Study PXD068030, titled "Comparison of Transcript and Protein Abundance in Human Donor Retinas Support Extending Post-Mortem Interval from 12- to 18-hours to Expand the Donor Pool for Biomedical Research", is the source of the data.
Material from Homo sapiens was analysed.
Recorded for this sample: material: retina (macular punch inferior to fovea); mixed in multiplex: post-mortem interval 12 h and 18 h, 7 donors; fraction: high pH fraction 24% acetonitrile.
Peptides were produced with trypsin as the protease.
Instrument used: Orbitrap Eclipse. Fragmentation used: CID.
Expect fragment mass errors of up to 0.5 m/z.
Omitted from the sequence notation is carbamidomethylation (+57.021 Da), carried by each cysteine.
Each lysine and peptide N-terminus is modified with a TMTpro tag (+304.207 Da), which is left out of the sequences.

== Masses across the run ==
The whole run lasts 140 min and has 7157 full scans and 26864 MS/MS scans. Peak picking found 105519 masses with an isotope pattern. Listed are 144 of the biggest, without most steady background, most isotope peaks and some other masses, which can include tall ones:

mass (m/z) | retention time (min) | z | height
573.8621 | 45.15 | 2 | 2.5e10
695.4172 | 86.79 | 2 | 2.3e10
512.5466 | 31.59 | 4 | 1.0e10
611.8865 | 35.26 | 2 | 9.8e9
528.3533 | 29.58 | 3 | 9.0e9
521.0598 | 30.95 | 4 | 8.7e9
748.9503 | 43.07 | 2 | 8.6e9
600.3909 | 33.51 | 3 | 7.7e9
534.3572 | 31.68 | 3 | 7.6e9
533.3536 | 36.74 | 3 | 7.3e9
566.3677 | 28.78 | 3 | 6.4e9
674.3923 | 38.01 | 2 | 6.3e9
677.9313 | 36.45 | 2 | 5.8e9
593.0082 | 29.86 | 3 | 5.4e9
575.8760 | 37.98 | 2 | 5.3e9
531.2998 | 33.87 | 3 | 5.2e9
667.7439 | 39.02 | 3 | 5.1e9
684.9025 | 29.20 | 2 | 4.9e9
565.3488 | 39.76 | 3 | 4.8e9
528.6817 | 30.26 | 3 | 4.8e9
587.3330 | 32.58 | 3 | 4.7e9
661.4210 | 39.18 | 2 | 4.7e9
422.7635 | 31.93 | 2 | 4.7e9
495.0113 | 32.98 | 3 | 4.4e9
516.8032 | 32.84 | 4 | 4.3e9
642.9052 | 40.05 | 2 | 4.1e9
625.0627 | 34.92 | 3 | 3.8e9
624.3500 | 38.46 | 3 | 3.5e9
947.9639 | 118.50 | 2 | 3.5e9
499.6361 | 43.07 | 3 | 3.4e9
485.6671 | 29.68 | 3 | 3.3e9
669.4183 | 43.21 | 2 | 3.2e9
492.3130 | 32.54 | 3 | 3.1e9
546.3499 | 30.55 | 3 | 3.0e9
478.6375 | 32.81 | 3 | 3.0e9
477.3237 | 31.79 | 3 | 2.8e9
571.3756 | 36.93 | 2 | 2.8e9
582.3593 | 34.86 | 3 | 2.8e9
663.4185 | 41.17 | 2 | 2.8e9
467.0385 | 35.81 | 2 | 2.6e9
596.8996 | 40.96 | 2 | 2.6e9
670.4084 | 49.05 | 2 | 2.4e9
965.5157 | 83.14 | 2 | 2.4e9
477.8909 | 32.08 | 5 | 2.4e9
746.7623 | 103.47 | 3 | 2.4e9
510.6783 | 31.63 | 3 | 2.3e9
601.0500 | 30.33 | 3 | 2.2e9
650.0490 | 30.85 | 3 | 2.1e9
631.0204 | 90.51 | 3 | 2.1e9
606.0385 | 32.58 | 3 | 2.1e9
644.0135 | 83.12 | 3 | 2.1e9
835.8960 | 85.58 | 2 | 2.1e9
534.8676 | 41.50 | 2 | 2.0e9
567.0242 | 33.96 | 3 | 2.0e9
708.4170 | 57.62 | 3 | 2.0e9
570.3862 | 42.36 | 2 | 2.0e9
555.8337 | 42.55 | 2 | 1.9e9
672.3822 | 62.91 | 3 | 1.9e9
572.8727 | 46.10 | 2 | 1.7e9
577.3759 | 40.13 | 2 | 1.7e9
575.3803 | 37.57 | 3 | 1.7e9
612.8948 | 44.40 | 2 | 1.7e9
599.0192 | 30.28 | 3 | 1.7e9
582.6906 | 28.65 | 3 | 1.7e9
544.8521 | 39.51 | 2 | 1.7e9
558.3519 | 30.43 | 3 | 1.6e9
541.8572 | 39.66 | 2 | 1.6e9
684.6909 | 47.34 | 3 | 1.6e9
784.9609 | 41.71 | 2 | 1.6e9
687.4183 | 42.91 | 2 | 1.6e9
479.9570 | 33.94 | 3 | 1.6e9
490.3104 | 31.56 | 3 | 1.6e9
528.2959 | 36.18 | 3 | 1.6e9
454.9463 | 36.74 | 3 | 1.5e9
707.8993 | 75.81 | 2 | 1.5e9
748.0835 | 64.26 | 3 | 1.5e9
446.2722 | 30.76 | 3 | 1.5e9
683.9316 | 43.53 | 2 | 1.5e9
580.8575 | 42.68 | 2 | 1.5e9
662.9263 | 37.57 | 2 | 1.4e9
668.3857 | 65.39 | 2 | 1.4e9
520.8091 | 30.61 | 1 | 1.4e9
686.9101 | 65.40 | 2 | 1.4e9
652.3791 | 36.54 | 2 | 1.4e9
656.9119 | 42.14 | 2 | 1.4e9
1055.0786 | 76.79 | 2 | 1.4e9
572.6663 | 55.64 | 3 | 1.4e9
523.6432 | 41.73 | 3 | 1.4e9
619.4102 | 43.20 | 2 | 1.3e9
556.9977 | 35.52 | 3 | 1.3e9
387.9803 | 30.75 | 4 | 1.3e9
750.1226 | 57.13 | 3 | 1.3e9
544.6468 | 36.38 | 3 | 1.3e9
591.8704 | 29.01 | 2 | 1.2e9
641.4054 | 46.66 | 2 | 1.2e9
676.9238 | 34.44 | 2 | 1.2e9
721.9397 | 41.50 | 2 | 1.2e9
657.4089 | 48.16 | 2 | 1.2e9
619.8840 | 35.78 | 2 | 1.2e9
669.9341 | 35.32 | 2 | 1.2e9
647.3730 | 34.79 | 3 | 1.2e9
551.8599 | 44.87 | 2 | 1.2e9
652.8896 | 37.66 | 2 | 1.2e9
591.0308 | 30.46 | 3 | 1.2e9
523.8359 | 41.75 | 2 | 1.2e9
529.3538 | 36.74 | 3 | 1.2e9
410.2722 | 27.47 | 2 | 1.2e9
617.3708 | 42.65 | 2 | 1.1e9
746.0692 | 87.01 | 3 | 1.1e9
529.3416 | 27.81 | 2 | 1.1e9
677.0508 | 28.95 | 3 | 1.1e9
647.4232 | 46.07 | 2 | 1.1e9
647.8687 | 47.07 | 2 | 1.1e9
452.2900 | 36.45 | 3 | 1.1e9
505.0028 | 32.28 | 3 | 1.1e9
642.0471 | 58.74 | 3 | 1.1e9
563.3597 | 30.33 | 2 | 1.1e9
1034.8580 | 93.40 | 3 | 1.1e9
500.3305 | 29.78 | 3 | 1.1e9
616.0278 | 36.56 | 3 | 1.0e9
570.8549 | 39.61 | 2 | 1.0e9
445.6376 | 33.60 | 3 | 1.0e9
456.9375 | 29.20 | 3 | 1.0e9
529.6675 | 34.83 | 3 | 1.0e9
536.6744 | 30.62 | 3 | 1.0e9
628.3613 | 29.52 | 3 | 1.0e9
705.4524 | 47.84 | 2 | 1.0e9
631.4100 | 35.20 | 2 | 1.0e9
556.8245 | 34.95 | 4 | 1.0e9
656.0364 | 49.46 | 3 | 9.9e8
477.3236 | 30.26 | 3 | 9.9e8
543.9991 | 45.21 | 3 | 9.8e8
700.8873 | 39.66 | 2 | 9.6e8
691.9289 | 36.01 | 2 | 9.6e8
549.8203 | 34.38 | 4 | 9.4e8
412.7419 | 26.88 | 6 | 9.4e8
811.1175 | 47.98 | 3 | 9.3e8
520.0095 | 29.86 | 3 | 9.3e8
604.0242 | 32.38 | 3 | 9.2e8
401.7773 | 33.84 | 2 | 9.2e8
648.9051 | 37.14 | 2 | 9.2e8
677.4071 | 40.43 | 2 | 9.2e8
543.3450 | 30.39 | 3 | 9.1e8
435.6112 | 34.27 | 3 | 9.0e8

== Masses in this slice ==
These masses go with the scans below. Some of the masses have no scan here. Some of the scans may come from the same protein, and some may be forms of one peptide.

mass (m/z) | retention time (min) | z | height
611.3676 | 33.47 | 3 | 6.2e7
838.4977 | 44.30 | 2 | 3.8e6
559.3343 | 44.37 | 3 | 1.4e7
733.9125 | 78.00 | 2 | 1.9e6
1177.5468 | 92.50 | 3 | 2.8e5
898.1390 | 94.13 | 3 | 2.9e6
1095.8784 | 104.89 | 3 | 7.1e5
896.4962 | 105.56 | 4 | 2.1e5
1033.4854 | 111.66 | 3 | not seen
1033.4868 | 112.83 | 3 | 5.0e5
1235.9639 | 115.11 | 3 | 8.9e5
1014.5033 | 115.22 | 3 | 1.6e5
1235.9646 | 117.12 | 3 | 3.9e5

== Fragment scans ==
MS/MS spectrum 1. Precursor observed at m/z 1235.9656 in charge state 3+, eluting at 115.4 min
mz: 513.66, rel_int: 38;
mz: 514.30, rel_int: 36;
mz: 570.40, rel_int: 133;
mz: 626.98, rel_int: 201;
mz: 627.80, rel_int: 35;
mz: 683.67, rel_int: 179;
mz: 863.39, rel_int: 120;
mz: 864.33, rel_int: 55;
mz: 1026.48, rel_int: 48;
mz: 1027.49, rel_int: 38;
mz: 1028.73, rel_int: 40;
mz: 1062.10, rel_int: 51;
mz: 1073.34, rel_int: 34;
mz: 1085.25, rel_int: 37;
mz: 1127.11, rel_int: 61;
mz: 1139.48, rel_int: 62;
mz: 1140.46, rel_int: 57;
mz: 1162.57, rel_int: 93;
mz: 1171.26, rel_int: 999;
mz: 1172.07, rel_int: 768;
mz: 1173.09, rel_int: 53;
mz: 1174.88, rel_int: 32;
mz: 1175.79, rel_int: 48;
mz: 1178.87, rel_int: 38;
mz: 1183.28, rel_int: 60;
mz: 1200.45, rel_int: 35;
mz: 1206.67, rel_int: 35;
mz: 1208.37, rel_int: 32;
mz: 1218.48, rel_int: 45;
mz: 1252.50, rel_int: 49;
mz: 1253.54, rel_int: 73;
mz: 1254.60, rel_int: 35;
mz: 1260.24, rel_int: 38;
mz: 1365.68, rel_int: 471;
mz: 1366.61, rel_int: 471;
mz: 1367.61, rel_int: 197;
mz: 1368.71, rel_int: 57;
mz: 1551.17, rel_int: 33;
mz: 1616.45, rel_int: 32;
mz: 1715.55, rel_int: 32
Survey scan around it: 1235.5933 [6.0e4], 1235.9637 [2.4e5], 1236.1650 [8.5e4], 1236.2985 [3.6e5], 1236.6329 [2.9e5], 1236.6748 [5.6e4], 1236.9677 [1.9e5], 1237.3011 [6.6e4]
Best hit: GTDGVEYLLIPVDN[+0.9840]GTLTDFLEKEEEEA - favoured, 70% or something unlisted - outside chance, 30%
Source protein: Origin recognition complex subunit 2 (ORC2, Q13416), if the peptide is right
Annotation:
mz: 513.66, rel_int: 38, label: unassigned;
mz: 514.30, rel_int: 36, label: unassigned;
mz: 570.40, rel_int: 133, label: b8(2+);
mz: 626.98, rel_int: 201, label: b9(2+);
mz: 627.80, rel_int: 35, label: unassigned;
mz: 683.67, rel_int: 179, label: b10(2+);
mz: 863.39, rel_int: 120, label: b6;
mz: 864.33, rel_int: 55, label: b6 isotope;
mz: 1026.48, rel_int: 48, label: b7;
mz: 1027.49, rel_int: 38, label: b7 isotope;
mz: 1028.73, rel_int: 40, label: unassigned;
mz: 1062.10, rel_int: 51, label: unassigned;
mz: 1073.34, rel_int: 34, label: unassigned;
mz: 1085.25, rel_int: 37, label: unassigned;
mz: 1127.11, rel_int: 61, label: unassigned;
mz: 1139.48, rel_int: 62, label: b8;
mz: 1140.46, rel_int: 57, label: unassigned;
mz: 1162.57, rel_int: 93, label: unassigned;
mz: 1171.26, rel_int: 999, label: y18(2+);
mz: 1172.07, rel_int: 768, label: unassigned;
mz: 1173.09, rel_int: 53, label: unassigned;
mz: 1174.88, rel_int: 32, label: unassigned;
mz: 1175.79, rel_int: 48, label: unassigned;
mz: 1178.87, rel_int: 38, label: unassigned;
mz: 1183.28, rel_int: 60, label: unassigned;
mz: 1200.45, rel_int: 35, label: unassigned;
mz: 1206.67, rel_int: 35, label: unassigned;
mz: 1208.37, rel_int: 32, label: unassigned;
mz: 1218.48, rel_int: 45, label: unassigned;
mz: 1252.50, rel_int: 49, label: b9;
mz: 1253.54, rel_int: 73, label: unassigned;
mz: 1254.60, rel_int: 35, label: unassigned;
mz: 1260.24, rel_int: 38, label: unassigned;
mz: 1365.68, rel_int: 471, label: b10;
mz: 1366.61, rel_int: 471, label: b10 isotope;
mz: 1367.61, rel_int: 197, label: unassigned;
mz: 1368.71, rel_int: 57, label: unassigned;
mz: 1551.17, rel_int: 33, label: unassigned;
mz: 1616.45, rel_int: 32, label: unassigned;
mz: 1715.55, rel_int: 32, label: unassigned

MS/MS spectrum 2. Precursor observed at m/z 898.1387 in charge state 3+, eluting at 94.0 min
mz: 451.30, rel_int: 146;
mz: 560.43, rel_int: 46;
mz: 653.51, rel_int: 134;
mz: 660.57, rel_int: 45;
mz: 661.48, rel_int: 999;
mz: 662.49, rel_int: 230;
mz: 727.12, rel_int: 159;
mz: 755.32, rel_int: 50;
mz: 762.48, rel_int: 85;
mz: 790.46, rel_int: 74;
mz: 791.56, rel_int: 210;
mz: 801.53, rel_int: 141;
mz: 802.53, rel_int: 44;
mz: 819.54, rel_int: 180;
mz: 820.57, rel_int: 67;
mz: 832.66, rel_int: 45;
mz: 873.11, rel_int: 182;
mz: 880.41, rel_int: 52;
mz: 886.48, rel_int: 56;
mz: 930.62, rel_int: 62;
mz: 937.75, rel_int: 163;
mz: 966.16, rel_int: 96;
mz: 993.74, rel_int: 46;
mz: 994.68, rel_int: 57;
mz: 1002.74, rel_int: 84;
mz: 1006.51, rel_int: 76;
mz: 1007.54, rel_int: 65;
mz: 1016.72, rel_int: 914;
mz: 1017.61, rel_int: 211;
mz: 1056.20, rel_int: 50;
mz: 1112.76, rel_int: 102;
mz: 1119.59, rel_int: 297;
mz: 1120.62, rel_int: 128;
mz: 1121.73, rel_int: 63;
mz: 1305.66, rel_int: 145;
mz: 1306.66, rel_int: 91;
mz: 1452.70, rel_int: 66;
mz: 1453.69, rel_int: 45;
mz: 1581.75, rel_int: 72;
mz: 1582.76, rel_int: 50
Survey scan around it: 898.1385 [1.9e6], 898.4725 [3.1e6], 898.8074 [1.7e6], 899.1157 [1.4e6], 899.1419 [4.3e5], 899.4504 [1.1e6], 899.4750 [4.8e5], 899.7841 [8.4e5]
Best hit: QEDISEIWFEYEGTPLK - secure, 99%
Source protein: Autophagy protein 5 (ATG5, Q9H1Y0)
Annotation:
mz: 451.30, rel_int: 146, label: y1;
mz: 560.43, rel_int: 46, label: b7(2+);
mz: 653.51, rel_int: 134, label: b8(2+);
mz: 660.57, rel_int: 45, label: unassigned;
mz: 661.48, rel_int: 999, label: y3;
mz: 662.49, rel_int: 230, label: y3 isotope;
mz: 727.12, rel_int: 159, label: b9(2+);
mz: 755.32, rel_int: 50, label: unassigned;
mz: 762.48, rel_int: 85, label: y4;
mz: 790.46, rel_int: 74, label: b4;
mz: 791.56, rel_int: 210, label: b10(2+);
mz: 801.53, rel_int: 141, label: y5-H2O;
mz: 802.53, rel_int: 44, label: unassigned;
mz: 819.54, rel_int: 180, label: y5;
mz: 820.57, rel_int: 67, label: y5 isotope;
mz: 832.66, rel_int: 45, label: unassigned;
mz: 873.11, rel_int: 182, label: b11(2+);
mz: 880.41, rel_int: 52, label: unassigned;
mz: 886.48, rel_int: 56, label: unassigned;
mz: 930.62, rel_int: 62, label: y6-H2O;
mz: 937.75, rel_int: 163, label: b12(2+);
mz: 966.16, rel_int: 96, label: b13(2+);
mz: 993.74, rel_int: 46, label: unassigned;
mz: 994.68, rel_int: 57, label: unassigned;
mz: 1002.74, rel_int: 84, label: unassigned;
mz: 1006.51, rel_int: 76, label: b6;
mz: 1007.54, rel_int: 65, label: unassigned;
mz: 1016.72, rel_int: 914, label: b14(2+);
mz: 1017.61, rel_int: 211, label: unassigned;
mz: 1056.20, rel_int: 50, label: b15-H2O(2+);
mz: 1112.76, rel_int: 102, label: b16-H2O(2+);
mz: 1119.59, rel_int: 297, label: b7;
mz: 1120.62, rel_int: 128, label: b7 isotope;
mz: 1121.73, rel_int: 63, label: unassigned;
mz: 1305.66, rel_int: 145, label: b8;
mz: 1306.66, rel_int: 91, label: b8 isotope;
mz: 1452.70, rel_int: 66, label: b9;
mz: 1453.69, rel_int: 45, label: b9 isotope;
mz: 1581.75, rel_int: 72, label: b10;
mz: 1582.76, rel_int: 50, label: b10 isotope

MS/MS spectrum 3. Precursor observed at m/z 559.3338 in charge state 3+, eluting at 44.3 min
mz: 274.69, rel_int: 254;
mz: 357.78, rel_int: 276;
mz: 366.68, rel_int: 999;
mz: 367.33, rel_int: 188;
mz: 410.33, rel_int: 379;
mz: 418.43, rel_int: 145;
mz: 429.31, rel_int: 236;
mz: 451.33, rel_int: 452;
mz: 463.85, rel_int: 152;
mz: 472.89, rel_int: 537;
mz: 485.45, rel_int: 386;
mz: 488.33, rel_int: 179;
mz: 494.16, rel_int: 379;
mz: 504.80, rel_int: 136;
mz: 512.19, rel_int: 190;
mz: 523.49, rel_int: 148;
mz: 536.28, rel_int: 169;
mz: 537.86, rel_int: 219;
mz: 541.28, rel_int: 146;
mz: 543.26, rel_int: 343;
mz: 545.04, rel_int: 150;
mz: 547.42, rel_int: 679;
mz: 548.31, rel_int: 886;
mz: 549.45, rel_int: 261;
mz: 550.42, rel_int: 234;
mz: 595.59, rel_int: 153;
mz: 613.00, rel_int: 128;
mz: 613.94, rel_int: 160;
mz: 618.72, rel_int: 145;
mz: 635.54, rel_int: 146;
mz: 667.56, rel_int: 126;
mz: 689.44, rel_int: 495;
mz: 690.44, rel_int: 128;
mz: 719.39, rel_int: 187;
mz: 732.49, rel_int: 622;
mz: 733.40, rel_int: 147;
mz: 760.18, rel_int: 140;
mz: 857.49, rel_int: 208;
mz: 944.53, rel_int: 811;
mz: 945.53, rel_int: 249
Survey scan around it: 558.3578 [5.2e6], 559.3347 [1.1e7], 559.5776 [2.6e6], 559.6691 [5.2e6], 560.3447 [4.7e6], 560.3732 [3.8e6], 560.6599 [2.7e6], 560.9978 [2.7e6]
Best hit: LPSSPASPSPK - secure, 99%
Source protein: Band 4.1-like protein 1 (EPB41L1, Q9H4G0)
Annotation:
mz: 274.69, rel_int: 254, label: y2(2+);
mz: 357.78, rel_int: 276, label: unassigned;
mz: 366.68, rel_int: 999, label: y4(2+);
mz: 367.33, rel_int: 188, label: unassigned;
mz: 410.33, rel_int: 379, label: y5(2+);
mz: 418.43, rel_int: 145, label: b1;
mz: 429.31, rel_int: 236, label: b6(2+);
mz: 451.33, rel_int: 452, label: y1;
mz: 463.85, rel_int: 152, label: b7-H2O(2+);
mz: 472.89, rel_int: 537, label: b7(2+);
mz: 485.45, rel_int: 386, label: unassigned;
mz: 488.33, rel_int: 179, label: unassigned;
mz: 494.16, rel_int: 379, label: y7(2+);
mz: 504.80, rel_int: 136, label: unassigned;
mz: 512.19, rel_int: 190, label: unassigned;
mz: 523.49, rel_int: 148, label: unassigned;
mz: 536.28, rel_int: 169, label: unassigned;
mz: 537.86, rel_int: 219, label: y8(2+);
mz: 541.28, rel_int: 146, label: unassigned;
mz: 543.26, rel_int: 343, label: unassigned;
mz: 545.04, rel_int: 150, label: unassigned;
mz: 547.42, rel_int: 679, label: unassigned;
mz: 548.31, rel_int: 886, label: y2;
mz: 549.45, rel_int: 261, label: y2 isotope;
mz: 550.42, rel_int: 234, label: unassigned;
mz: 595.59, rel_int: 153, label: unassigned;
mz: 613.00, rel_int: 128, label: unassigned;
mz: 613.94, rel_int: 160, label: unassigned;
mz: 618.72, rel_int: 145, label: unassigned;
mz: 635.54, rel_int: 146, label: y3;
mz: 667.56, rel_int: 126, label: unassigned;
mz: 689.44, rel_int: 495, label: b4;
mz: 690.44, rel_int: 128, label: b4 isotope;
mz: 719.39, rel_int: 187, label: unassigned;
mz: 732.49, rel_int: 622, label: y4;
mz: 733.40, rel_int: 147, label: y4 isotope;
mz: 760.18, rel_int: 140, label: unassigned;
mz: 857.49, rel_int: 208, label: b6;
mz: 944.53, rel_int: 811, label: b7;
mz: 945.53, rel_int: 249, label: b7 isotope

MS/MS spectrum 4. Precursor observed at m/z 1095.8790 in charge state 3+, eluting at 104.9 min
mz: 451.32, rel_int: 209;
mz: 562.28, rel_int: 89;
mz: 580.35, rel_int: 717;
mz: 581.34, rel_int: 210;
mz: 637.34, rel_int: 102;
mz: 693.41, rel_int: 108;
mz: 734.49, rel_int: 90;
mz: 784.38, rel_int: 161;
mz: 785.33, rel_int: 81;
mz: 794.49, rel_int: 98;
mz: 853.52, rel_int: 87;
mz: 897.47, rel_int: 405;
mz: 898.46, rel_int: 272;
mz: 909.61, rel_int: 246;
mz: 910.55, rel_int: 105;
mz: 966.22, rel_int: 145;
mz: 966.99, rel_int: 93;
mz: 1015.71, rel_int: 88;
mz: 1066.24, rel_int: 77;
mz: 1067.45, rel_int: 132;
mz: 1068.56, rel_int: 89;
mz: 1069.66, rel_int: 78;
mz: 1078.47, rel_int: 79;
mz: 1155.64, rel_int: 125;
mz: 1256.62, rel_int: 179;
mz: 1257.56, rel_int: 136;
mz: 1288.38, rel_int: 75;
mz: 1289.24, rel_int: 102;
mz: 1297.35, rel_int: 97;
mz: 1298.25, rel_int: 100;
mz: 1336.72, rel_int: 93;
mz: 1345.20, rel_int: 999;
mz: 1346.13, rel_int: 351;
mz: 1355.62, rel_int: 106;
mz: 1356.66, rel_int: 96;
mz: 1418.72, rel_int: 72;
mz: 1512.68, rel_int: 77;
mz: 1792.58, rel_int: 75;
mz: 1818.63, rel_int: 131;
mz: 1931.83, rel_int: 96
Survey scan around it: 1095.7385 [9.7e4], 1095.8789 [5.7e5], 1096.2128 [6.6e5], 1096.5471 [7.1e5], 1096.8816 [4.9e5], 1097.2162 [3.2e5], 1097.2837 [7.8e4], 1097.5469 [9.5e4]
Best hit: none found

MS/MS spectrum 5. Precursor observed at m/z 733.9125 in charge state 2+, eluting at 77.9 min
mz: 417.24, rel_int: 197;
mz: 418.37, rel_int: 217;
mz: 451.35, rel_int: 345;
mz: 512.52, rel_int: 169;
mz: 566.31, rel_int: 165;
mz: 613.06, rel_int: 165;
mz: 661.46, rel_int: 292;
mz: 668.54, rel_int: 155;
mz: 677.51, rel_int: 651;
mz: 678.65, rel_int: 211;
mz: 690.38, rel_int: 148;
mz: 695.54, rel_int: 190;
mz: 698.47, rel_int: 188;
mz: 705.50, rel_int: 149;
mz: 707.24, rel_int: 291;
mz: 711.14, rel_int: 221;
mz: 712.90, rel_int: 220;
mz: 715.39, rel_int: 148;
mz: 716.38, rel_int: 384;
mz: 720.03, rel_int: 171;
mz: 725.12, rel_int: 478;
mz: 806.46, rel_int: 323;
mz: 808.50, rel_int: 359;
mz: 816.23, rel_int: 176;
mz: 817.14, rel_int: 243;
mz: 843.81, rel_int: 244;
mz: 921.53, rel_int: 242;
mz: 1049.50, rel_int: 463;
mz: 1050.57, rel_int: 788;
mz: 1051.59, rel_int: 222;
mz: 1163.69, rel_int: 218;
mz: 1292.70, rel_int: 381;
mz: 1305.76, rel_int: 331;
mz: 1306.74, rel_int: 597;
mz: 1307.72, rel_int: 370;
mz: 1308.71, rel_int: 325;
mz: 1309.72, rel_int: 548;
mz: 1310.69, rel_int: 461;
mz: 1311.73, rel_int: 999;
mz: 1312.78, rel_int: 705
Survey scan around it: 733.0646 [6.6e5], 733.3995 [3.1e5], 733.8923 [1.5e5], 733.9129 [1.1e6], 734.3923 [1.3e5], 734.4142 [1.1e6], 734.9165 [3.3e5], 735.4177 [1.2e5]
Best hit: LNEFLELER - secure, 99%
Source protein: Cytospin-B (SPECC1, Q5M775)
Annotation:
mz: 417.24, rel_int: 197, label: y3;
mz: 418.37, rel_int: 217, label: b1;
mz: 451.35, rel_int: 345, label: unassigned;
mz: 512.52, rel_int: 169, label: unassigned;
mz: 566.31, rel_int: 165, label: unassigned;
mz: 613.06, rel_int: 165, label: unassigned;
mz: 661.46, rel_int: 292, label: b3;
mz: 668.54, rel_int: 155, label: unassigned;
mz: 677.51, rel_int: 651, label: unassigned;
mz: 678.65, rel_int: 211, label: unassigned;
mz: 690.38, rel_int: 148, label: unassigned;
mz: 695.54, rel_int: 190, label: unassigned;
mz: 698.47, rel_int: 188, label: unassigned;
mz: 705.50, rel_int: 149, label: unassigned;
mz: 707.24, rel_int: 291, label: unassigned;
mz: 711.14, rel_int: 221, label: unassigned;
mz: 712.90, rel_int: 220, label: unassigned;
mz: 715.39, rel_int: 148, label: unassigned;
mz: 716.38, rel_int: 384, label: unassigned;
mz: 720.03, rel_int: 171, label: unassigned;
mz: 725.12, rel_int: 478, label: precursor-H2O(2+);
mz: 806.46, rel_int: 323, label: y6;
mz: 808.50, rel_int: 359, label: b4;
mz: 816.23, rel_int: 176, label: unassigned;
mz: 817.14, rel_int: 243, label: unassigned;
mz: 843.81, rel_int: 244, label: unassigned;
mz: 921.53, rel_int: 242, label: b5;
mz: 1049.50, rel_int: 463, label: y8;
mz: 1050.57, rel_int: 788, label: b6;
mz: 1051.59, rel_int: 222, label: b6 isotope;
mz: 1163.69, rel_int: 218, label: b7;
mz: 1292.70, rel_int: 381, label: b8;
mz: 1305.76, rel_int: 331, label: unassigned;
mz: 1306.74, rel_int: 597, label: unassigned;
mz: 1307.72, rel_int: 370, label: unassigned;
mz: 1308.71, rel_int: 325, label: unassigned;
mz: 1309.72, rel_int: 548, label: unassigned;
mz: 1310.69, rel_int: 461, label: unassigned;
mz: 1311.73, rel_int: 999, label: unassigned;
mz: 1312.78, rel_int: 705, label: unassigned

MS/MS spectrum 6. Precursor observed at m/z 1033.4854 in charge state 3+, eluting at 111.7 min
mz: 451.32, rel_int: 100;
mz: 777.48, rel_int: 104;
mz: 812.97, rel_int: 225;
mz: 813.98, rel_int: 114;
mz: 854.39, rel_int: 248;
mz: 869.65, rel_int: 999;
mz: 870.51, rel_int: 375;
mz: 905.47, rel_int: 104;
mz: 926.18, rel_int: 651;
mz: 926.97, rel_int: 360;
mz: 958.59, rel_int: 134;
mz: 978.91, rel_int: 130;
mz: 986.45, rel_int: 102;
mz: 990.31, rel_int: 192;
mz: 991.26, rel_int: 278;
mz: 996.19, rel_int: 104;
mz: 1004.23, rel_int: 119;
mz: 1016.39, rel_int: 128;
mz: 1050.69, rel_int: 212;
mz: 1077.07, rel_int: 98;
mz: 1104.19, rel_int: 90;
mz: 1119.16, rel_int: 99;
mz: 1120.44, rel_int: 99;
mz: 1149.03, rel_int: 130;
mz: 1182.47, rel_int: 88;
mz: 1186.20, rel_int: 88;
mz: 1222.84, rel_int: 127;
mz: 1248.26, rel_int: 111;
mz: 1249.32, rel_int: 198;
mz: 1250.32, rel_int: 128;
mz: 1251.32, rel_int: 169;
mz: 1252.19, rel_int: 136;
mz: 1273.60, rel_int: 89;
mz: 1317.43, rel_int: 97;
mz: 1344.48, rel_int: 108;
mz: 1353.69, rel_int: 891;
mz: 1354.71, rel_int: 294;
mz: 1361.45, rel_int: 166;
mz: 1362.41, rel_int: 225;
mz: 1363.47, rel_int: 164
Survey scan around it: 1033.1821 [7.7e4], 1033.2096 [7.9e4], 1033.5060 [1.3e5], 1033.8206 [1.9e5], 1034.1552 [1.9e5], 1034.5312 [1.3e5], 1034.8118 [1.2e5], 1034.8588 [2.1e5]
Best hit: AELRPDFFDSAAIIEDDSGFGM[+15.9949]PMF - uncertain, 45% or AELRPDFFDSAAIIEDDSGFGMPM[+15.9949]F - uncertain, 45%
The doubt is over which residue is modified.
Source protein: Cohesin subunit SA-1 (STAG1, Q8WVM7)
Annotation, taking the likeliest candidate:
mz: 451.32, rel_int: 100, label: unassigned;
mz: 777.48, rel_int: 104, label: b11(2+);
mz: 812.97, rel_int: 225, label: b12(2+);
mz: 813.98, rel_int: 114, label: unassigned;
mz: 854.39, rel_int: 248, label: unassigned;
mz: 869.65, rel_int: 999, label: b13(2+);
mz: 870.51, rel_int: 375, label: unassigned;
mz: 905.47, rel_int: 104, label: unassigned;
mz: 926.18, rel_int: 651, label: b14(2+);
mz: 926.97, rel_int: 360, label: unassigned;
mz: 958.59, rel_int: 134, label: a6;
mz: 978.91, rel_int: 130, label: unassigned;
mz: 986.45, rel_int: 102, label: b6 or y9-H2O;
mz: 990.31, rel_int: 192, label: unassigned;
mz: 991.26, rel_int: 278, label: unassigned;
mz: 996.19, rel_int: 104, label: unassigned;
mz: 1004.23, rel_int: 119, label: y9;
mz: 1016.39, rel_int: 128, label: unassigned;
mz: 1050.69, rel_int: 212, label: unassigned;
mz: 1077.07, rel_int: 98, label: unassigned;
mz: 1104.19, rel_int: 90, label: unassigned;
mz: 1119.16, rel_int: 99, label: unassigned;
mz: 1120.44, rel_int: 99, label: unassigned;
mz: 1149.03, rel_int: 130, label: b18(2+);
mz: 1182.47, rel_int: 88, label: unassigned;
mz: 1186.20, rel_int: 88, label: unassigned;
mz: 1222.84, rel_int: 127, label: unassigned;
mz: 1248.26, rel_int: 111, label: y11;
mz: 1249.32, rel_int: 198, label: unassigned;
mz: 1250.32, rel_int: 128, label: unassigned;
mz: 1251.32, rel_int: 169, label: b20(2+);
mz: 1252.19, rel_int: 136, label: unassigned;
mz: 1273.60, rel_int: 89, label: unassigned;
mz: 1317.43, rel_int: 97, label: unassigned;
mz: 1344.48, rel_int: 108, label: unassigned;
mz: 1353.69, rel_int: 891, label: unassigned;
mz: 1354.71, rel_int: 294, label: unassigned;
mz: 1361.45, rel_int: 166, label: y12;
mz: 1362.41, rel_int: 225, label: y24(2+);
mz: 1363.47, rel_int: 164, label: unassigned

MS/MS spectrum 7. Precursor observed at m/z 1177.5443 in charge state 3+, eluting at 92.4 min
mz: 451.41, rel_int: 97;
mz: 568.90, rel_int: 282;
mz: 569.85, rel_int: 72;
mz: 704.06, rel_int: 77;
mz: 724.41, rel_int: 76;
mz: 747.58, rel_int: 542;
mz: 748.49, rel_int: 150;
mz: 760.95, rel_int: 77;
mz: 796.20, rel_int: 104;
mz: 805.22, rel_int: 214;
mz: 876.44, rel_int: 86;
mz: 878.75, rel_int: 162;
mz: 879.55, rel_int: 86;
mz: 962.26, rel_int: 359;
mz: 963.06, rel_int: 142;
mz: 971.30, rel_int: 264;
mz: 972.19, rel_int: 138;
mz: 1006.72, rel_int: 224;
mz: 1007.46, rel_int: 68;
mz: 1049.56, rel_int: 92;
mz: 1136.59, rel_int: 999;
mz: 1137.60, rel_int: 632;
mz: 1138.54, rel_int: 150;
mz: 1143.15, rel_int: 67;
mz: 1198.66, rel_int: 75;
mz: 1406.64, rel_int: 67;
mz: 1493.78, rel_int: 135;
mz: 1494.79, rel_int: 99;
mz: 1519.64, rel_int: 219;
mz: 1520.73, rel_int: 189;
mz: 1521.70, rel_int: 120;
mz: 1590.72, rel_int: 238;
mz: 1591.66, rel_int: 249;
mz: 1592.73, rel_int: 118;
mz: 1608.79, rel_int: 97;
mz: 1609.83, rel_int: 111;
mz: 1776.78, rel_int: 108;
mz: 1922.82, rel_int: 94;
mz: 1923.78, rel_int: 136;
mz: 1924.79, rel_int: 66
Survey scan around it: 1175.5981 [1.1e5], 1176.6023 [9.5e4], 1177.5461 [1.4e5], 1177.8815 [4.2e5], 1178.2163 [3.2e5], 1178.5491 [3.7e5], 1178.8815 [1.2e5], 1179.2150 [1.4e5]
Best hit: EFCQCDFDIAGQFDPM[+15.9949]IPDAECLK - probable, 90%
Source protein: Histidine--tRNA ligase, mitochondrial (HARS2, P49590)
Annotation:
mz: 451.41, rel_int: 97, label: y1;
mz: 568.90, rel_int: 282, label: y7(2+);
mz: 569.85, rel_int: 72, label: unassigned;
mz: 704.06, rel_int: 77, label: b8(2+);
mz: 724.41, rel_int: 76, label: y3;
mz: 747.58, rel_int: 542, label: y10(2+);
mz: 748.49, rel_int: 150, label: unassigned;
mz: 760.95, rel_int: 77, label: unassigned;
mz: 796.20, rel_int: 104, label: unassigned;
mz: 805.22, rel_int: 214, label: y11(2+);
mz: 876.44, rel_int: 86, label: unassigned;
mz: 878.75, rel_int: 162, label: y12(2+);
mz: 879.55, rel_int: 86, label: unassigned;
mz: 962.26, rel_int: 359, label: b13(2+);
mz: 963.06, rel_int: 142, label: unassigned;
mz: 971.30, rel_int: 264, label: y14(2+);
mz: 972.19, rel_int: 138, label: unassigned;
mz: 1006.72, rel_int: 224, label: y15(2+);
mz: 1007.46, rel_int: 68, label: unassigned;
mz: 1049.56, rel_int: 92, label: unassigned;
mz: 1136.59, rel_int: 999, label: y7;
mz: 1137.60, rel_int: 632, label: y7 isotope;
mz: 1138.54, rel_int: 150, label: unassigned;
mz: 1143.15, rel_int: 67, label: unassigned;
mz: 1198.66, rel_int: 75, label: unassigned;
mz: 1406.64, rel_int: 67, label: b8;
mz: 1493.78, rel_int: 135, label: y10;
mz: 1494.79, rel_int: 99, label: y10 isotope;
mz: 1519.64, rel_int: 219, label: b9;
mz: 1520.73, rel_int: 189, label: b9 isotope;
mz: 1521.70, rel_int: 120, label: unassigned;
mz: 1590.72, rel_int: 238, label: b10;
mz: 1591.66, rel_int: 249, label: b10 isotope;
mz: 1592.73, rel_int: 118, label: unassigned;
mz: 1608.79, rel_int: 97, label: y11;
mz: 1609.83, rel_int: 111, label: y11 isotope;
mz: 1776.78, rel_int: 108, label: unassigned;
mz: 1922.82, rel_int: 94, label: b13;
mz: 1923.78, rel_int: 136, label: unassigned;
mz: 1924.79, rel_int: 66, label: unassigned

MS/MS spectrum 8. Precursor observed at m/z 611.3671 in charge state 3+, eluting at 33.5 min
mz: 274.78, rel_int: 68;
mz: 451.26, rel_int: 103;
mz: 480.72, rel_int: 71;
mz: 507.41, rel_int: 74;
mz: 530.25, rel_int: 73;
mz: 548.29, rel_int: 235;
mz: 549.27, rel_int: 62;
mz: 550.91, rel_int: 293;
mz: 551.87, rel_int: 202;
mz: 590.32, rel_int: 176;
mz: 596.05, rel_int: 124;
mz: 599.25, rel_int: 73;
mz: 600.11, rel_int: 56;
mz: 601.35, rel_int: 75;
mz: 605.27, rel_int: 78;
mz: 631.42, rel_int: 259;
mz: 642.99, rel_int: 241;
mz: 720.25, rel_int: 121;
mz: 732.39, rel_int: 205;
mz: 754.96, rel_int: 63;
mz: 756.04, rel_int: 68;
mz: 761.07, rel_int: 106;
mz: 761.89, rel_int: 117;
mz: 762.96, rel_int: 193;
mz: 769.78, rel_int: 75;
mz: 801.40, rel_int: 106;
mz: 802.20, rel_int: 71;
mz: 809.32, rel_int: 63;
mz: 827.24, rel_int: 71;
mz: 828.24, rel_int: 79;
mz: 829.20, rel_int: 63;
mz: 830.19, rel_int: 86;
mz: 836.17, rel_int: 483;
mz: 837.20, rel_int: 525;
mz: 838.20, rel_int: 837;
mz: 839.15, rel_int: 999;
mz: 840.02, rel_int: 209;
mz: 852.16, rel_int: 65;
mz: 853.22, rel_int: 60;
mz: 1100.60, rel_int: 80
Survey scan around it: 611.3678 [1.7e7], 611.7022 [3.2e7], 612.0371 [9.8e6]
Against scan 3, this peptide measures about 156.10 Da heavier. Recurring here: that scan's y1, y2, y2(2+) and y4. Shifted by that mass, divided by the ion's charge: scan 3's b6(2+) to 507.41 (b7(2+) here), b7 to 1100.60 (b8 here), b7(2+) to 550.91 (b8(2+) here).
Best hit: RLPSSPASPSPK - probable, 90%
Source protein: Band 4.1-like protein 1 (EPB41L1, Q9H4G0)
Annotation:
mz: 274.78, rel_int: 68, label: y2(2+);
mz: 451.26, rel_int: 103, label: y1;
mz: 480.72, rel_int: 71, label: unassigned;
mz: 507.41, rel_int: 74, label: b7(2+);
mz: 530.25, rel_int: 73, label: y2-H2O;
mz: 548.29, rel_int: 235, label: y2;
mz: 549.27, rel_int: 62, label: y2 isotope;
mz: 550.91, rel_int: 293, label: b8(2+);
mz: 551.87, rel_int: 202, label: unassigned;
mz: 590.32, rel_int: 176, label: b9-H2O(2+);
mz: 596.05, rel_int: 124, label: unassigned;
mz: 599.25, rel_int: 73, label: b9(2+);
mz: 600.11, rel_int: 56, label: unassigned;
mz: 601.35, rel_int: 75, label: unassigned;
mz: 605.27, rel_int: 78, label: unassigned;
mz: 631.42, rel_int: 259, label: unassigned;
mz: 642.99, rel_int: 241, label: b10(2+);
mz: 720.25, rel_int: 121, label: unassigned;
mz: 732.39, rel_int: 205, label: y4;
mz: 754.96, rel_int: 63, label: unassigned;
mz: 756.04, rel_int: 68, label: unassigned;
mz: 761.07, rel_int: 106, label: unassigned;
mz: 761.89, rel_int: 117, label: unassigned;
mz: 762.96, rel_int: 193, label: unassigned;
mz: 769.78, rel_int: 75, label: unassigned;
mz: 801.40, rel_int: 106, label: y5-H2O;
mz: 802.20, rel_int: 71, label: unassigned;
mz: 809.32, rel_int: 63, label: unassigned;
mz: 827.24, rel_int: 71, label: unassigned;
mz: 828.24, rel_int: 79, label: unassigned;
mz: 829.20, rel_int: 63, label: unassigned;
mz: 830.19, rel_int: 86, label: unassigned;
mz: 836.17, rel_int: 483, label: unassigned;
mz: 837.20, rel_int: 525, label: unassigned;
mz: 838.20, rel_int: 837, label: unassigned;
mz: 839.15, rel_int: 999, label: unassigned;
mz: 840.02, rel_int: 209, label: unassigned;
mz: 852.16, rel_int: 65, label: unassigned;
mz: 853.22, rel_int: 60, label: unassigned;
mz: 1100.60, rel_int: 80, label: b8

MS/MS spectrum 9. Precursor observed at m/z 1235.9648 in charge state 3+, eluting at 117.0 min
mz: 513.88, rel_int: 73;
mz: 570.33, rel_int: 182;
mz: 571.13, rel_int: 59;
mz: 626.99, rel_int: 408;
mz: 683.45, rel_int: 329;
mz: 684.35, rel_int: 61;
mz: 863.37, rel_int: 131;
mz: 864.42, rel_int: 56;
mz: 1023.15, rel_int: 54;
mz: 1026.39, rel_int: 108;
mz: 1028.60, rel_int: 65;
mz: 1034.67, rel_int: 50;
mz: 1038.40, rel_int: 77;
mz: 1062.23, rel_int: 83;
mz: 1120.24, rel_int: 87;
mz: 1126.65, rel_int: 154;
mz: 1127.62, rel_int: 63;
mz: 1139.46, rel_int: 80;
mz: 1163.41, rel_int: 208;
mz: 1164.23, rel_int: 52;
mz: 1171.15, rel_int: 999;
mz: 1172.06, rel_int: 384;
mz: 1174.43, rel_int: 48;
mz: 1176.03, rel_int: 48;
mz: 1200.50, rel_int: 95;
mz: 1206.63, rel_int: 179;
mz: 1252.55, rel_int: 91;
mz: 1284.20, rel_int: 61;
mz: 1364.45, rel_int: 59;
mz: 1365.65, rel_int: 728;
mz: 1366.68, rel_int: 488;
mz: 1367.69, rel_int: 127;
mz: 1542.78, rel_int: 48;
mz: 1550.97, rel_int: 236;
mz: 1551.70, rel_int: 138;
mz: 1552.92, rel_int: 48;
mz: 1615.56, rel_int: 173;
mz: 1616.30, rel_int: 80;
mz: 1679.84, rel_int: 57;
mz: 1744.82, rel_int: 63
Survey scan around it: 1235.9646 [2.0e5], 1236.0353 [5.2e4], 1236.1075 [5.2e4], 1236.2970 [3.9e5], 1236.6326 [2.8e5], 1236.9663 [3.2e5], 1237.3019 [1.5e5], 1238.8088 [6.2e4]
Best hit: GTDGVEYLLIPVDN[+0.9840]GTLTDFLEKEEEEA - favoured, 75% or something unlisted - outside chance, 25%
Source protein: Origin recognition complex subunit 2 (ORC2, Q13416), if the peptide is right
Annotation:
mz: 513.88, rel_int: 73, label: unassigned;
mz: 570.33, rel_int: 182, label: b8(2+);
mz: 571.13, rel_int: 59, label: unassigned;
mz: 626.99, rel_int: 408, label: b9(2+);
mz: 683.45, rel_int: 329, label: b10(2+);
mz: 684.35, rel_int: 61, label: unassigned;
mz: 863.37, rel_int: 131, label: b6;
mz: 864.42, rel_int: 56, label: b6 isotope;
mz: 1023.15, rel_int: 54, label: b17-H2O(2+);
mz: 1026.39, rel_int: 108, label: b7;
mz: 1028.60, rel_int: 65, label: unassigned;
mz: 1034.67, rel_int: 50, label: unassigned;
mz: 1038.40, rel_int: 77, label: y6;
mz: 1062.23, rel_int: 83, label: unassigned;
mz: 1120.24, rel_int: 87, label: unassigned;
mz: 1126.65, rel_int: 154, label: unassigned;
mz: 1127.62, rel_int: 63, label: unassigned;
mz: 1139.46, rel_int: 80, label: b8;
mz: 1163.41, rel_int: 208, label: unassigned;
mz: 1164.23, rel_int: 52, label: unassigned;
mz: 1171.15, rel_int: 999, label: y18(2+);
mz: 1172.06, rel_int: 384, label: unassigned;
mz: 1174.43, rel_int: 48, label: unassigned;
mz: 1176.03, rel_int: 48, label: unassigned;
mz: 1200.50, rel_int: 95, label: unassigned;
mz: 1206.63, rel_int: 179, label: unassigned;
mz: 1252.55, rel_int: 91, label: b9;
mz: 1284.20, rel_int: 61, label: y20(2+);
mz: 1364.45, rel_int: 59, label: unassigned;
mz: 1365.65, rel_int: 728, label: b10;
mz: 1366.68, rel_int: 488, label: b10 isotope;
mz: 1367.69, rel_int: 127, label: unassigned;
mz: 1542.78, rel_int: 48, label: y10;
mz: 1550.97, rel_int: 236, label: b23(2+);
mz: 1551.70, rel_int: 138, label: unassigned;
mz: 1552.92, rel_int: 48, label: unassigned;
mz: 1615.56, rel_int: 173, label: b24(2+);
mz: 1616.30, rel_int: 80, label: unassigned;
mz: 1679.84, rel_int: 57, label: b25(2+);
mz: 1744.82, rel_int: 63, label: b26(2+)

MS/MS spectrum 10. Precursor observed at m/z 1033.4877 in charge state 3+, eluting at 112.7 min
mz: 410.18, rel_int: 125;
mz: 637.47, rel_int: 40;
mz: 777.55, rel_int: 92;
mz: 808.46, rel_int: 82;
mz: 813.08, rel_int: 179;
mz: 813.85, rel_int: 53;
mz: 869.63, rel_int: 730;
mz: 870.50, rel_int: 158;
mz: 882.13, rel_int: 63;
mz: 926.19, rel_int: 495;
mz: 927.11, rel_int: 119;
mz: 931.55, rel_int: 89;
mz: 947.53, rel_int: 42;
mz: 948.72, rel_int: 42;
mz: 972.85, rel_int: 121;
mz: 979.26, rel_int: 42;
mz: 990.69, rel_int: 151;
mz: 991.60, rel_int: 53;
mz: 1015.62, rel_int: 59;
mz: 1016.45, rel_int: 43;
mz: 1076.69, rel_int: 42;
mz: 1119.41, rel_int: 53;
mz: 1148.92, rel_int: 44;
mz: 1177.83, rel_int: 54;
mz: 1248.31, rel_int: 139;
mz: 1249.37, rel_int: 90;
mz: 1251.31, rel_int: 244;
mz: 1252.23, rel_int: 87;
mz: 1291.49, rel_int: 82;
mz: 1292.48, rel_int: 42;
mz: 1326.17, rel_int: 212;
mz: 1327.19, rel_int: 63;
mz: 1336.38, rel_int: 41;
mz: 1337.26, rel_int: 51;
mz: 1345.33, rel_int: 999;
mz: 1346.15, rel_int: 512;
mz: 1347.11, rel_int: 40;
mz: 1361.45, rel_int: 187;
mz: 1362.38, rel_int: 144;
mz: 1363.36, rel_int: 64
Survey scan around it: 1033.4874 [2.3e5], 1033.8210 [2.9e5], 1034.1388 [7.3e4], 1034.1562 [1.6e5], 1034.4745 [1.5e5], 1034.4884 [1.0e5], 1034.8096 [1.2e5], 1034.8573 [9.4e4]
Best hit: AELRPDFFDSAAIIEDDSGFGMPM[+15.9949]F - probable, 85% or something unlisted - outside chance, 15%
Source protein: Cohesin subunit SA-1 (STAG1, Q8WVM7)
Annotation:
mz: 410.18, rel_int: 125, label: y3;
mz: 637.47, rel_int: 40, label: unassigned;
mz: 777.55, rel_int: 92, label: b11(2+);
mz: 808.46, rel_int: 82, label: unassigned;
mz: 813.08, rel_int: 179, label: b12(2+);
mz: 813.85, rel_int: 53, label: unassigned;
mz: 869.63, rel_int: 730, label: b13(2+);
mz: 870.50, rel_int: 158, label: unassigned;
mz: 882.13, rel_int: 63, label: unassigned;
mz: 926.19, rel_int: 495, label: b14(2+);
mz: 927.11, rel_int: 119, label: unassigned;
mz: 931.55, rel_int: 89, label: unassigned;
mz: 947.53, rel_int: 42, label: unassigned;
mz: 948.72, rel_int: 42, label: unassigned;
mz: 972.85, rel_int: 121, label: unassigned;
mz: 979.26, rel_int: 42, label: unassigned;
mz: 990.69, rel_int: 151, label: b15(2+);
mz: 991.60, rel_int: 53, label: unassigned;
mz: 1015.62, rel_int: 59, label: unassigned;
mz: 1016.45, rel_int: 43, label: unassigned;
mz: 1076.69, rel_int: 42, label: unassigned;
mz: 1119.41, rel_int: 53, label: y10;
mz: 1148.92, rel_int: 44, label: b18(2+);
mz: 1177.83, rel_int: 54, label: b19(2+);
mz: 1248.31, rel_int: 139, label: y11;
mz: 1249.37, rel_int: 90, label: y11 isotope;
mz: 1251.31, rel_int: 244, label: b20(2+);
mz: 1252.23, rel_int: 87, label: unassigned;
mz: 1291.49, rel_int: 82, label: unassigned;
mz: 1292.48, rel_int: 42, label: unassigned;
mz: 1326.17, rel_int: 212, label: unassigned;
mz: 1327.19, rel_int: 63, label: unassigned;
mz: 1336.38, rel_int: 41, label: unassigned;
mz: 1337.26, rel_int: 51, label: unassigned;
mz: 1345.33, rel_int: 999, label: b22(2+);
mz: 1346.15, rel_int: 512, label: unassigned;
mz: 1347.11, rel_int: 40, label: unassigned;
mz: 1361.45, rel_int: 187, label: y12;
mz: 1362.38, rel_int: 144, label: unassigned;
mz: 1363.36, rel_int: 64, label: unassigned

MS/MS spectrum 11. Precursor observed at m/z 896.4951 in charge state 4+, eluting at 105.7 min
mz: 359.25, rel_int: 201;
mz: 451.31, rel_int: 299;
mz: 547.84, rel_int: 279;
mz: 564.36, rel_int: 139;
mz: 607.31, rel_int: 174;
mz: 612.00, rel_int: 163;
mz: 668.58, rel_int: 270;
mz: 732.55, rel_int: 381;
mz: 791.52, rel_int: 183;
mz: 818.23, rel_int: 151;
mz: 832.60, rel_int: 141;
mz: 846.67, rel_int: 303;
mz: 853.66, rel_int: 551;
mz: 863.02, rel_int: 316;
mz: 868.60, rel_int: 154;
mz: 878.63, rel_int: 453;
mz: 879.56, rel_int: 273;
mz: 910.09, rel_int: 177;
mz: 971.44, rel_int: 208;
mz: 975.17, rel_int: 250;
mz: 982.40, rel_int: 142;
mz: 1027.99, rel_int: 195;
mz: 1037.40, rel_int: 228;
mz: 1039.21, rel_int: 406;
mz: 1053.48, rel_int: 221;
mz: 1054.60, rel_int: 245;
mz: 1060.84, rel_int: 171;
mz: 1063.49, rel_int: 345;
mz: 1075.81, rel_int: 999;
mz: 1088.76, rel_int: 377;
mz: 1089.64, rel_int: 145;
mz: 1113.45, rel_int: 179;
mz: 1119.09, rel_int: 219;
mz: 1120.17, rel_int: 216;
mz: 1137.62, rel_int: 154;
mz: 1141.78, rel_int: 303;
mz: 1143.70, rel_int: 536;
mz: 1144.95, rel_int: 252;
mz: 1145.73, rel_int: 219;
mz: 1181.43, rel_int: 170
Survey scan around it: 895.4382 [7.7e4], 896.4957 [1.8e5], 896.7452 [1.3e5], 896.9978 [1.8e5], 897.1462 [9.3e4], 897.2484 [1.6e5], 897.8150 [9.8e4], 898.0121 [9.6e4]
Best hit: KLEDQLQGGQLEEVILQAEHELN[+0.9840]LAR - probable, 90%
Source protein: NADH dehydrogenase [ubiquinone] 1 alpha subcomplex subunit 5 (NDUFA5, Q16718)
Annotation:
mz: 359.25, rel_int: 201, label: y3;
mz: 451.31, rel_int: 299, label: unassigned;
mz: 547.84, rel_int: 279, label: b4(2+);
mz: 564.36, rel_int: 139, label: unassigned;
mz: 607.31, rel_int: 174, label: unassigned;
mz: 612.00, rel_int: 163, label: b5(2+);
mz: 668.58, rel_int: 270, label: b6(2+);
mz: 732.55, rel_int: 381, label: b7(2+);
mz: 791.52, rel_int: 183, label: unassigned;
mz: 818.23, rel_int: 151, label: unassigned;
mz: 832.60, rel_int: 141, label: b2-H2O;
mz: 846.67, rel_int: 303, label: unassigned;
mz: 853.66, rel_int: 551, label: y7 or b10(2+);
mz: 863.02, rel_int: 316, label: unassigned;
mz: 868.60, rel_int: 154, label: unassigned;
mz: 878.63, rel_int: 453, label: unassigned;
mz: 879.56, rel_int: 273, label: unassigned;
mz: 910.09, rel_int: 177, label: b11(2+);
mz: 971.44, rel_int: 208, label: unassigned;
mz: 975.17, rel_int: 250, label: unassigned;
mz: 982.40, rel_int: 142, label: y8;
mz: 1027.99, rel_int: 195, label: unassigned;
mz: 1037.40, rel_int: 228, label: b22(3+);
mz: 1039.21, rel_int: 406, label: b13(2+);
mz: 1053.48, rel_int: 221, label: y9;
mz: 1054.60, rel_int: 245, label: unassigned;
mz: 1060.84, rel_int: 171, label: y19(2+);
mz: 1063.49, rel_int: 345, label: unassigned;
mz: 1075.81, rel_int: 999, label: b23(3+);
mz: 1088.76, rel_int: 377, label: b14(2+);
mz: 1089.64, rel_int: 145, label: unassigned;
mz: 1113.45, rel_int: 179, label: b24(3+);
mz: 1119.09, rel_int: 219, label: unassigned;
mz: 1120.17, rel_int: 216, label: unassigned;
mz: 1137.62, rel_int: 154, label: unassigned;
mz: 1141.78, rel_int: 303, label: unassigned;
mz: 1143.70, rel_int: 536, label: unassigned;
mz: 1144.95, rel_int: 252, label: unassigned;
mz: 1145.73, rel_int: 219, label: unassigned;
mz: 1181.43, rel_int: 170, label: y21(2+) or y10

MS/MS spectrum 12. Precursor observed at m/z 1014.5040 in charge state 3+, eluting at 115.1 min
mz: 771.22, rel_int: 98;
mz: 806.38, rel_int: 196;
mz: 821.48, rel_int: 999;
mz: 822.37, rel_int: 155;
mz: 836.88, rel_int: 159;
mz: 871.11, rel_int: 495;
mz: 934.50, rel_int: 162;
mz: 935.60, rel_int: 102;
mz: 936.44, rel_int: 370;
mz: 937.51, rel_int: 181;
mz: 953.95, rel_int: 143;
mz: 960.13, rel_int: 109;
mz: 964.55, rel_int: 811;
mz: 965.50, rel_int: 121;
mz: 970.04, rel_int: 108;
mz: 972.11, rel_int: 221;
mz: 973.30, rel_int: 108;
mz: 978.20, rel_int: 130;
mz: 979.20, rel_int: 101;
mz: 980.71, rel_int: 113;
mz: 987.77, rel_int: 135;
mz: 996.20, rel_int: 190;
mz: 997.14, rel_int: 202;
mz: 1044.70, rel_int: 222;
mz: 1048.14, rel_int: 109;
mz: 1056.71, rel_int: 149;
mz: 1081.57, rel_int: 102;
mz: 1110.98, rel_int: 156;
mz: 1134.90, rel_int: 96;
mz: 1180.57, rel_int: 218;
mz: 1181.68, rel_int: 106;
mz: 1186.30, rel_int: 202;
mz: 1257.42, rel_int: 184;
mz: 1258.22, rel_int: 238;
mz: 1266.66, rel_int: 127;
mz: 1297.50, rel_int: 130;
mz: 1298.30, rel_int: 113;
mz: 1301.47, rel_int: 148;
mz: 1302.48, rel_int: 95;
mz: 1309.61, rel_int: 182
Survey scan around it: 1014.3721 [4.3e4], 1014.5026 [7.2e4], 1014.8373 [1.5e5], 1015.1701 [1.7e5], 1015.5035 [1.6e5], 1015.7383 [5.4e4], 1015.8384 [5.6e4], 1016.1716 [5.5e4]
Best hit: SSLTIQFVEGQFVDSYDPTIENTF - probable, 90%
Source protein: GTP-binding protein Rheb (RHEB, Q15382)
Annotation:
mz: 771.22, rel_int: 98, label: unassigned;
mz: 806.38, rel_int: 196, label: b5;
mz: 821.48, rel_int: 999, label: b12(2+);
mz: 822.37, rel_int: 155, label: unassigned;
mz: 836.88, rel_int: 159, label: unassigned;
mz: 871.11, rel_int: 495, label: b13(2+);
mz: 934.50, rel_int: 162, label: b6;
mz: 935.60, rel_int: 102, label: b6 isotope;
mz: 936.44, rel_int: 370, label: y8;
mz: 937.51, rel_int: 181, label: y8 isotope;
mz: 953.95, rel_int: 143, label: unassigned;
mz: 960.13, rel_int: 109, label: unassigned;
mz: 964.55, rel_int: 811, label: unassigned;
mz: 965.50, rel_int: 121, label: unassigned;
mz: 970.04, rel_int: 108, label: unassigned;
mz: 972.11, rel_int: 221, label: b15(2+);
mz: 973.30, rel_int: 108, label: unassigned;
mz: 978.20, rel_int: 130, label: unassigned;
mz: 979.20, rel_int: 101, label: unassigned;
mz: 980.71, rel_int: 113, label: unassigned;
mz: 987.77, rel_int: 135, label: unassigned;
mz: 996.20, rel_int: 190, label: unassigned;
mz: 997.14, rel_int: 202, label: unassigned;
mz: 1044.70, rel_int: 222, label: unassigned;
mz: 1048.14, rel_int: 109, label: unassigned;
mz: 1056.71, rel_int: 149, label: unassigned;
mz: 1081.57, rel_int: 102, label: b7;
mz: 1110.98, rel_int: 156, label: b17(2+);
mz: 1134.90, rel_int: 96, label: unassigned;
mz: 1180.57, rel_int: 218, label: b8;
mz: 1181.68, rel_int: 106, label: b8 isotope;
mz: 1186.30, rel_int: 202, label: y10;
mz: 1257.42, rel_int: 184, label: unassigned;
mz: 1258.22, rel_int: 238, label: unassigned;
mz: 1266.66, rel_int: 127, label: b20(2+);
mz: 1297.50, rel_int: 130, label: unassigned;
mz: 1298.30, rel_int: 113, label: unassigned;
mz: 1301.47, rel_int: 148, label: y11;
mz: 1302.48, rel_int: 95, label: y11 isotope;
mz: 1309.61, rel_int: 182, label: b9

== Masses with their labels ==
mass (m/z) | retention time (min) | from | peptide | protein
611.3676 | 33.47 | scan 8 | RLPSSPASPSPK | EPB41L1
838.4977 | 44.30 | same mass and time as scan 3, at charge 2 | LPSSPASPSPK | EPB41L1
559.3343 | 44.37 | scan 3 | LPSSPASPSPK | EPB41L1
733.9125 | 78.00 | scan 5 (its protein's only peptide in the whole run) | LNEFLELER | SPECC1 (rests on one peptide)
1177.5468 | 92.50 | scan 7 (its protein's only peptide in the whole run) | EFCQCDFDIAGQFDPM[+15.9949]IPDAECLK | HARS2 (rests on one peptide)
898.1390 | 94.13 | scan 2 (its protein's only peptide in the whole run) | QEDISEIWFEYEGTPLK | ATG5 (rests on one peptide)
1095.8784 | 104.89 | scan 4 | no label | -
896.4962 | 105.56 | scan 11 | KLEDQLQGGQLEEVILQAEHELN[+0.9840]LAR | NDUFA5
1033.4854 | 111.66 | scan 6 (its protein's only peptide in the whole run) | AELRPDFFDSAAIIEDDSGFGM[+15.9949]PMF (site uncertain) | STAG1 (rests on one peptide)
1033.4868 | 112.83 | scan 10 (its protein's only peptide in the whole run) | AELRPDFFDSAAIIEDDSGFGMPM[+15.9949]F | STAG1 (rests on one peptide)
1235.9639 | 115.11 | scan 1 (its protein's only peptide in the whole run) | GTDGVEYLLIPVDN[+0.9840]GTLTDFLEKEEEEA (uncertain) | ORC2, if the peptide is right (rests on one peptide)
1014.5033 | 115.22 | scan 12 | SSLTIQFVEGQFVDSYDPTIENTF | RHEB
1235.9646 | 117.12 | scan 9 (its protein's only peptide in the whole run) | GTDGVEYLLIPVDN[+0.9840]GTLTDFLEKEEEEA (uncertain) | ORC2, if the peptide is right (rests on one peptide)

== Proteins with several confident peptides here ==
- Scans 3 and 8: 2 peptides of Band 4.1-like protein 1 (EPB41L1, Q9H4G0). These scans cover residues 537-548 of its 881 residues.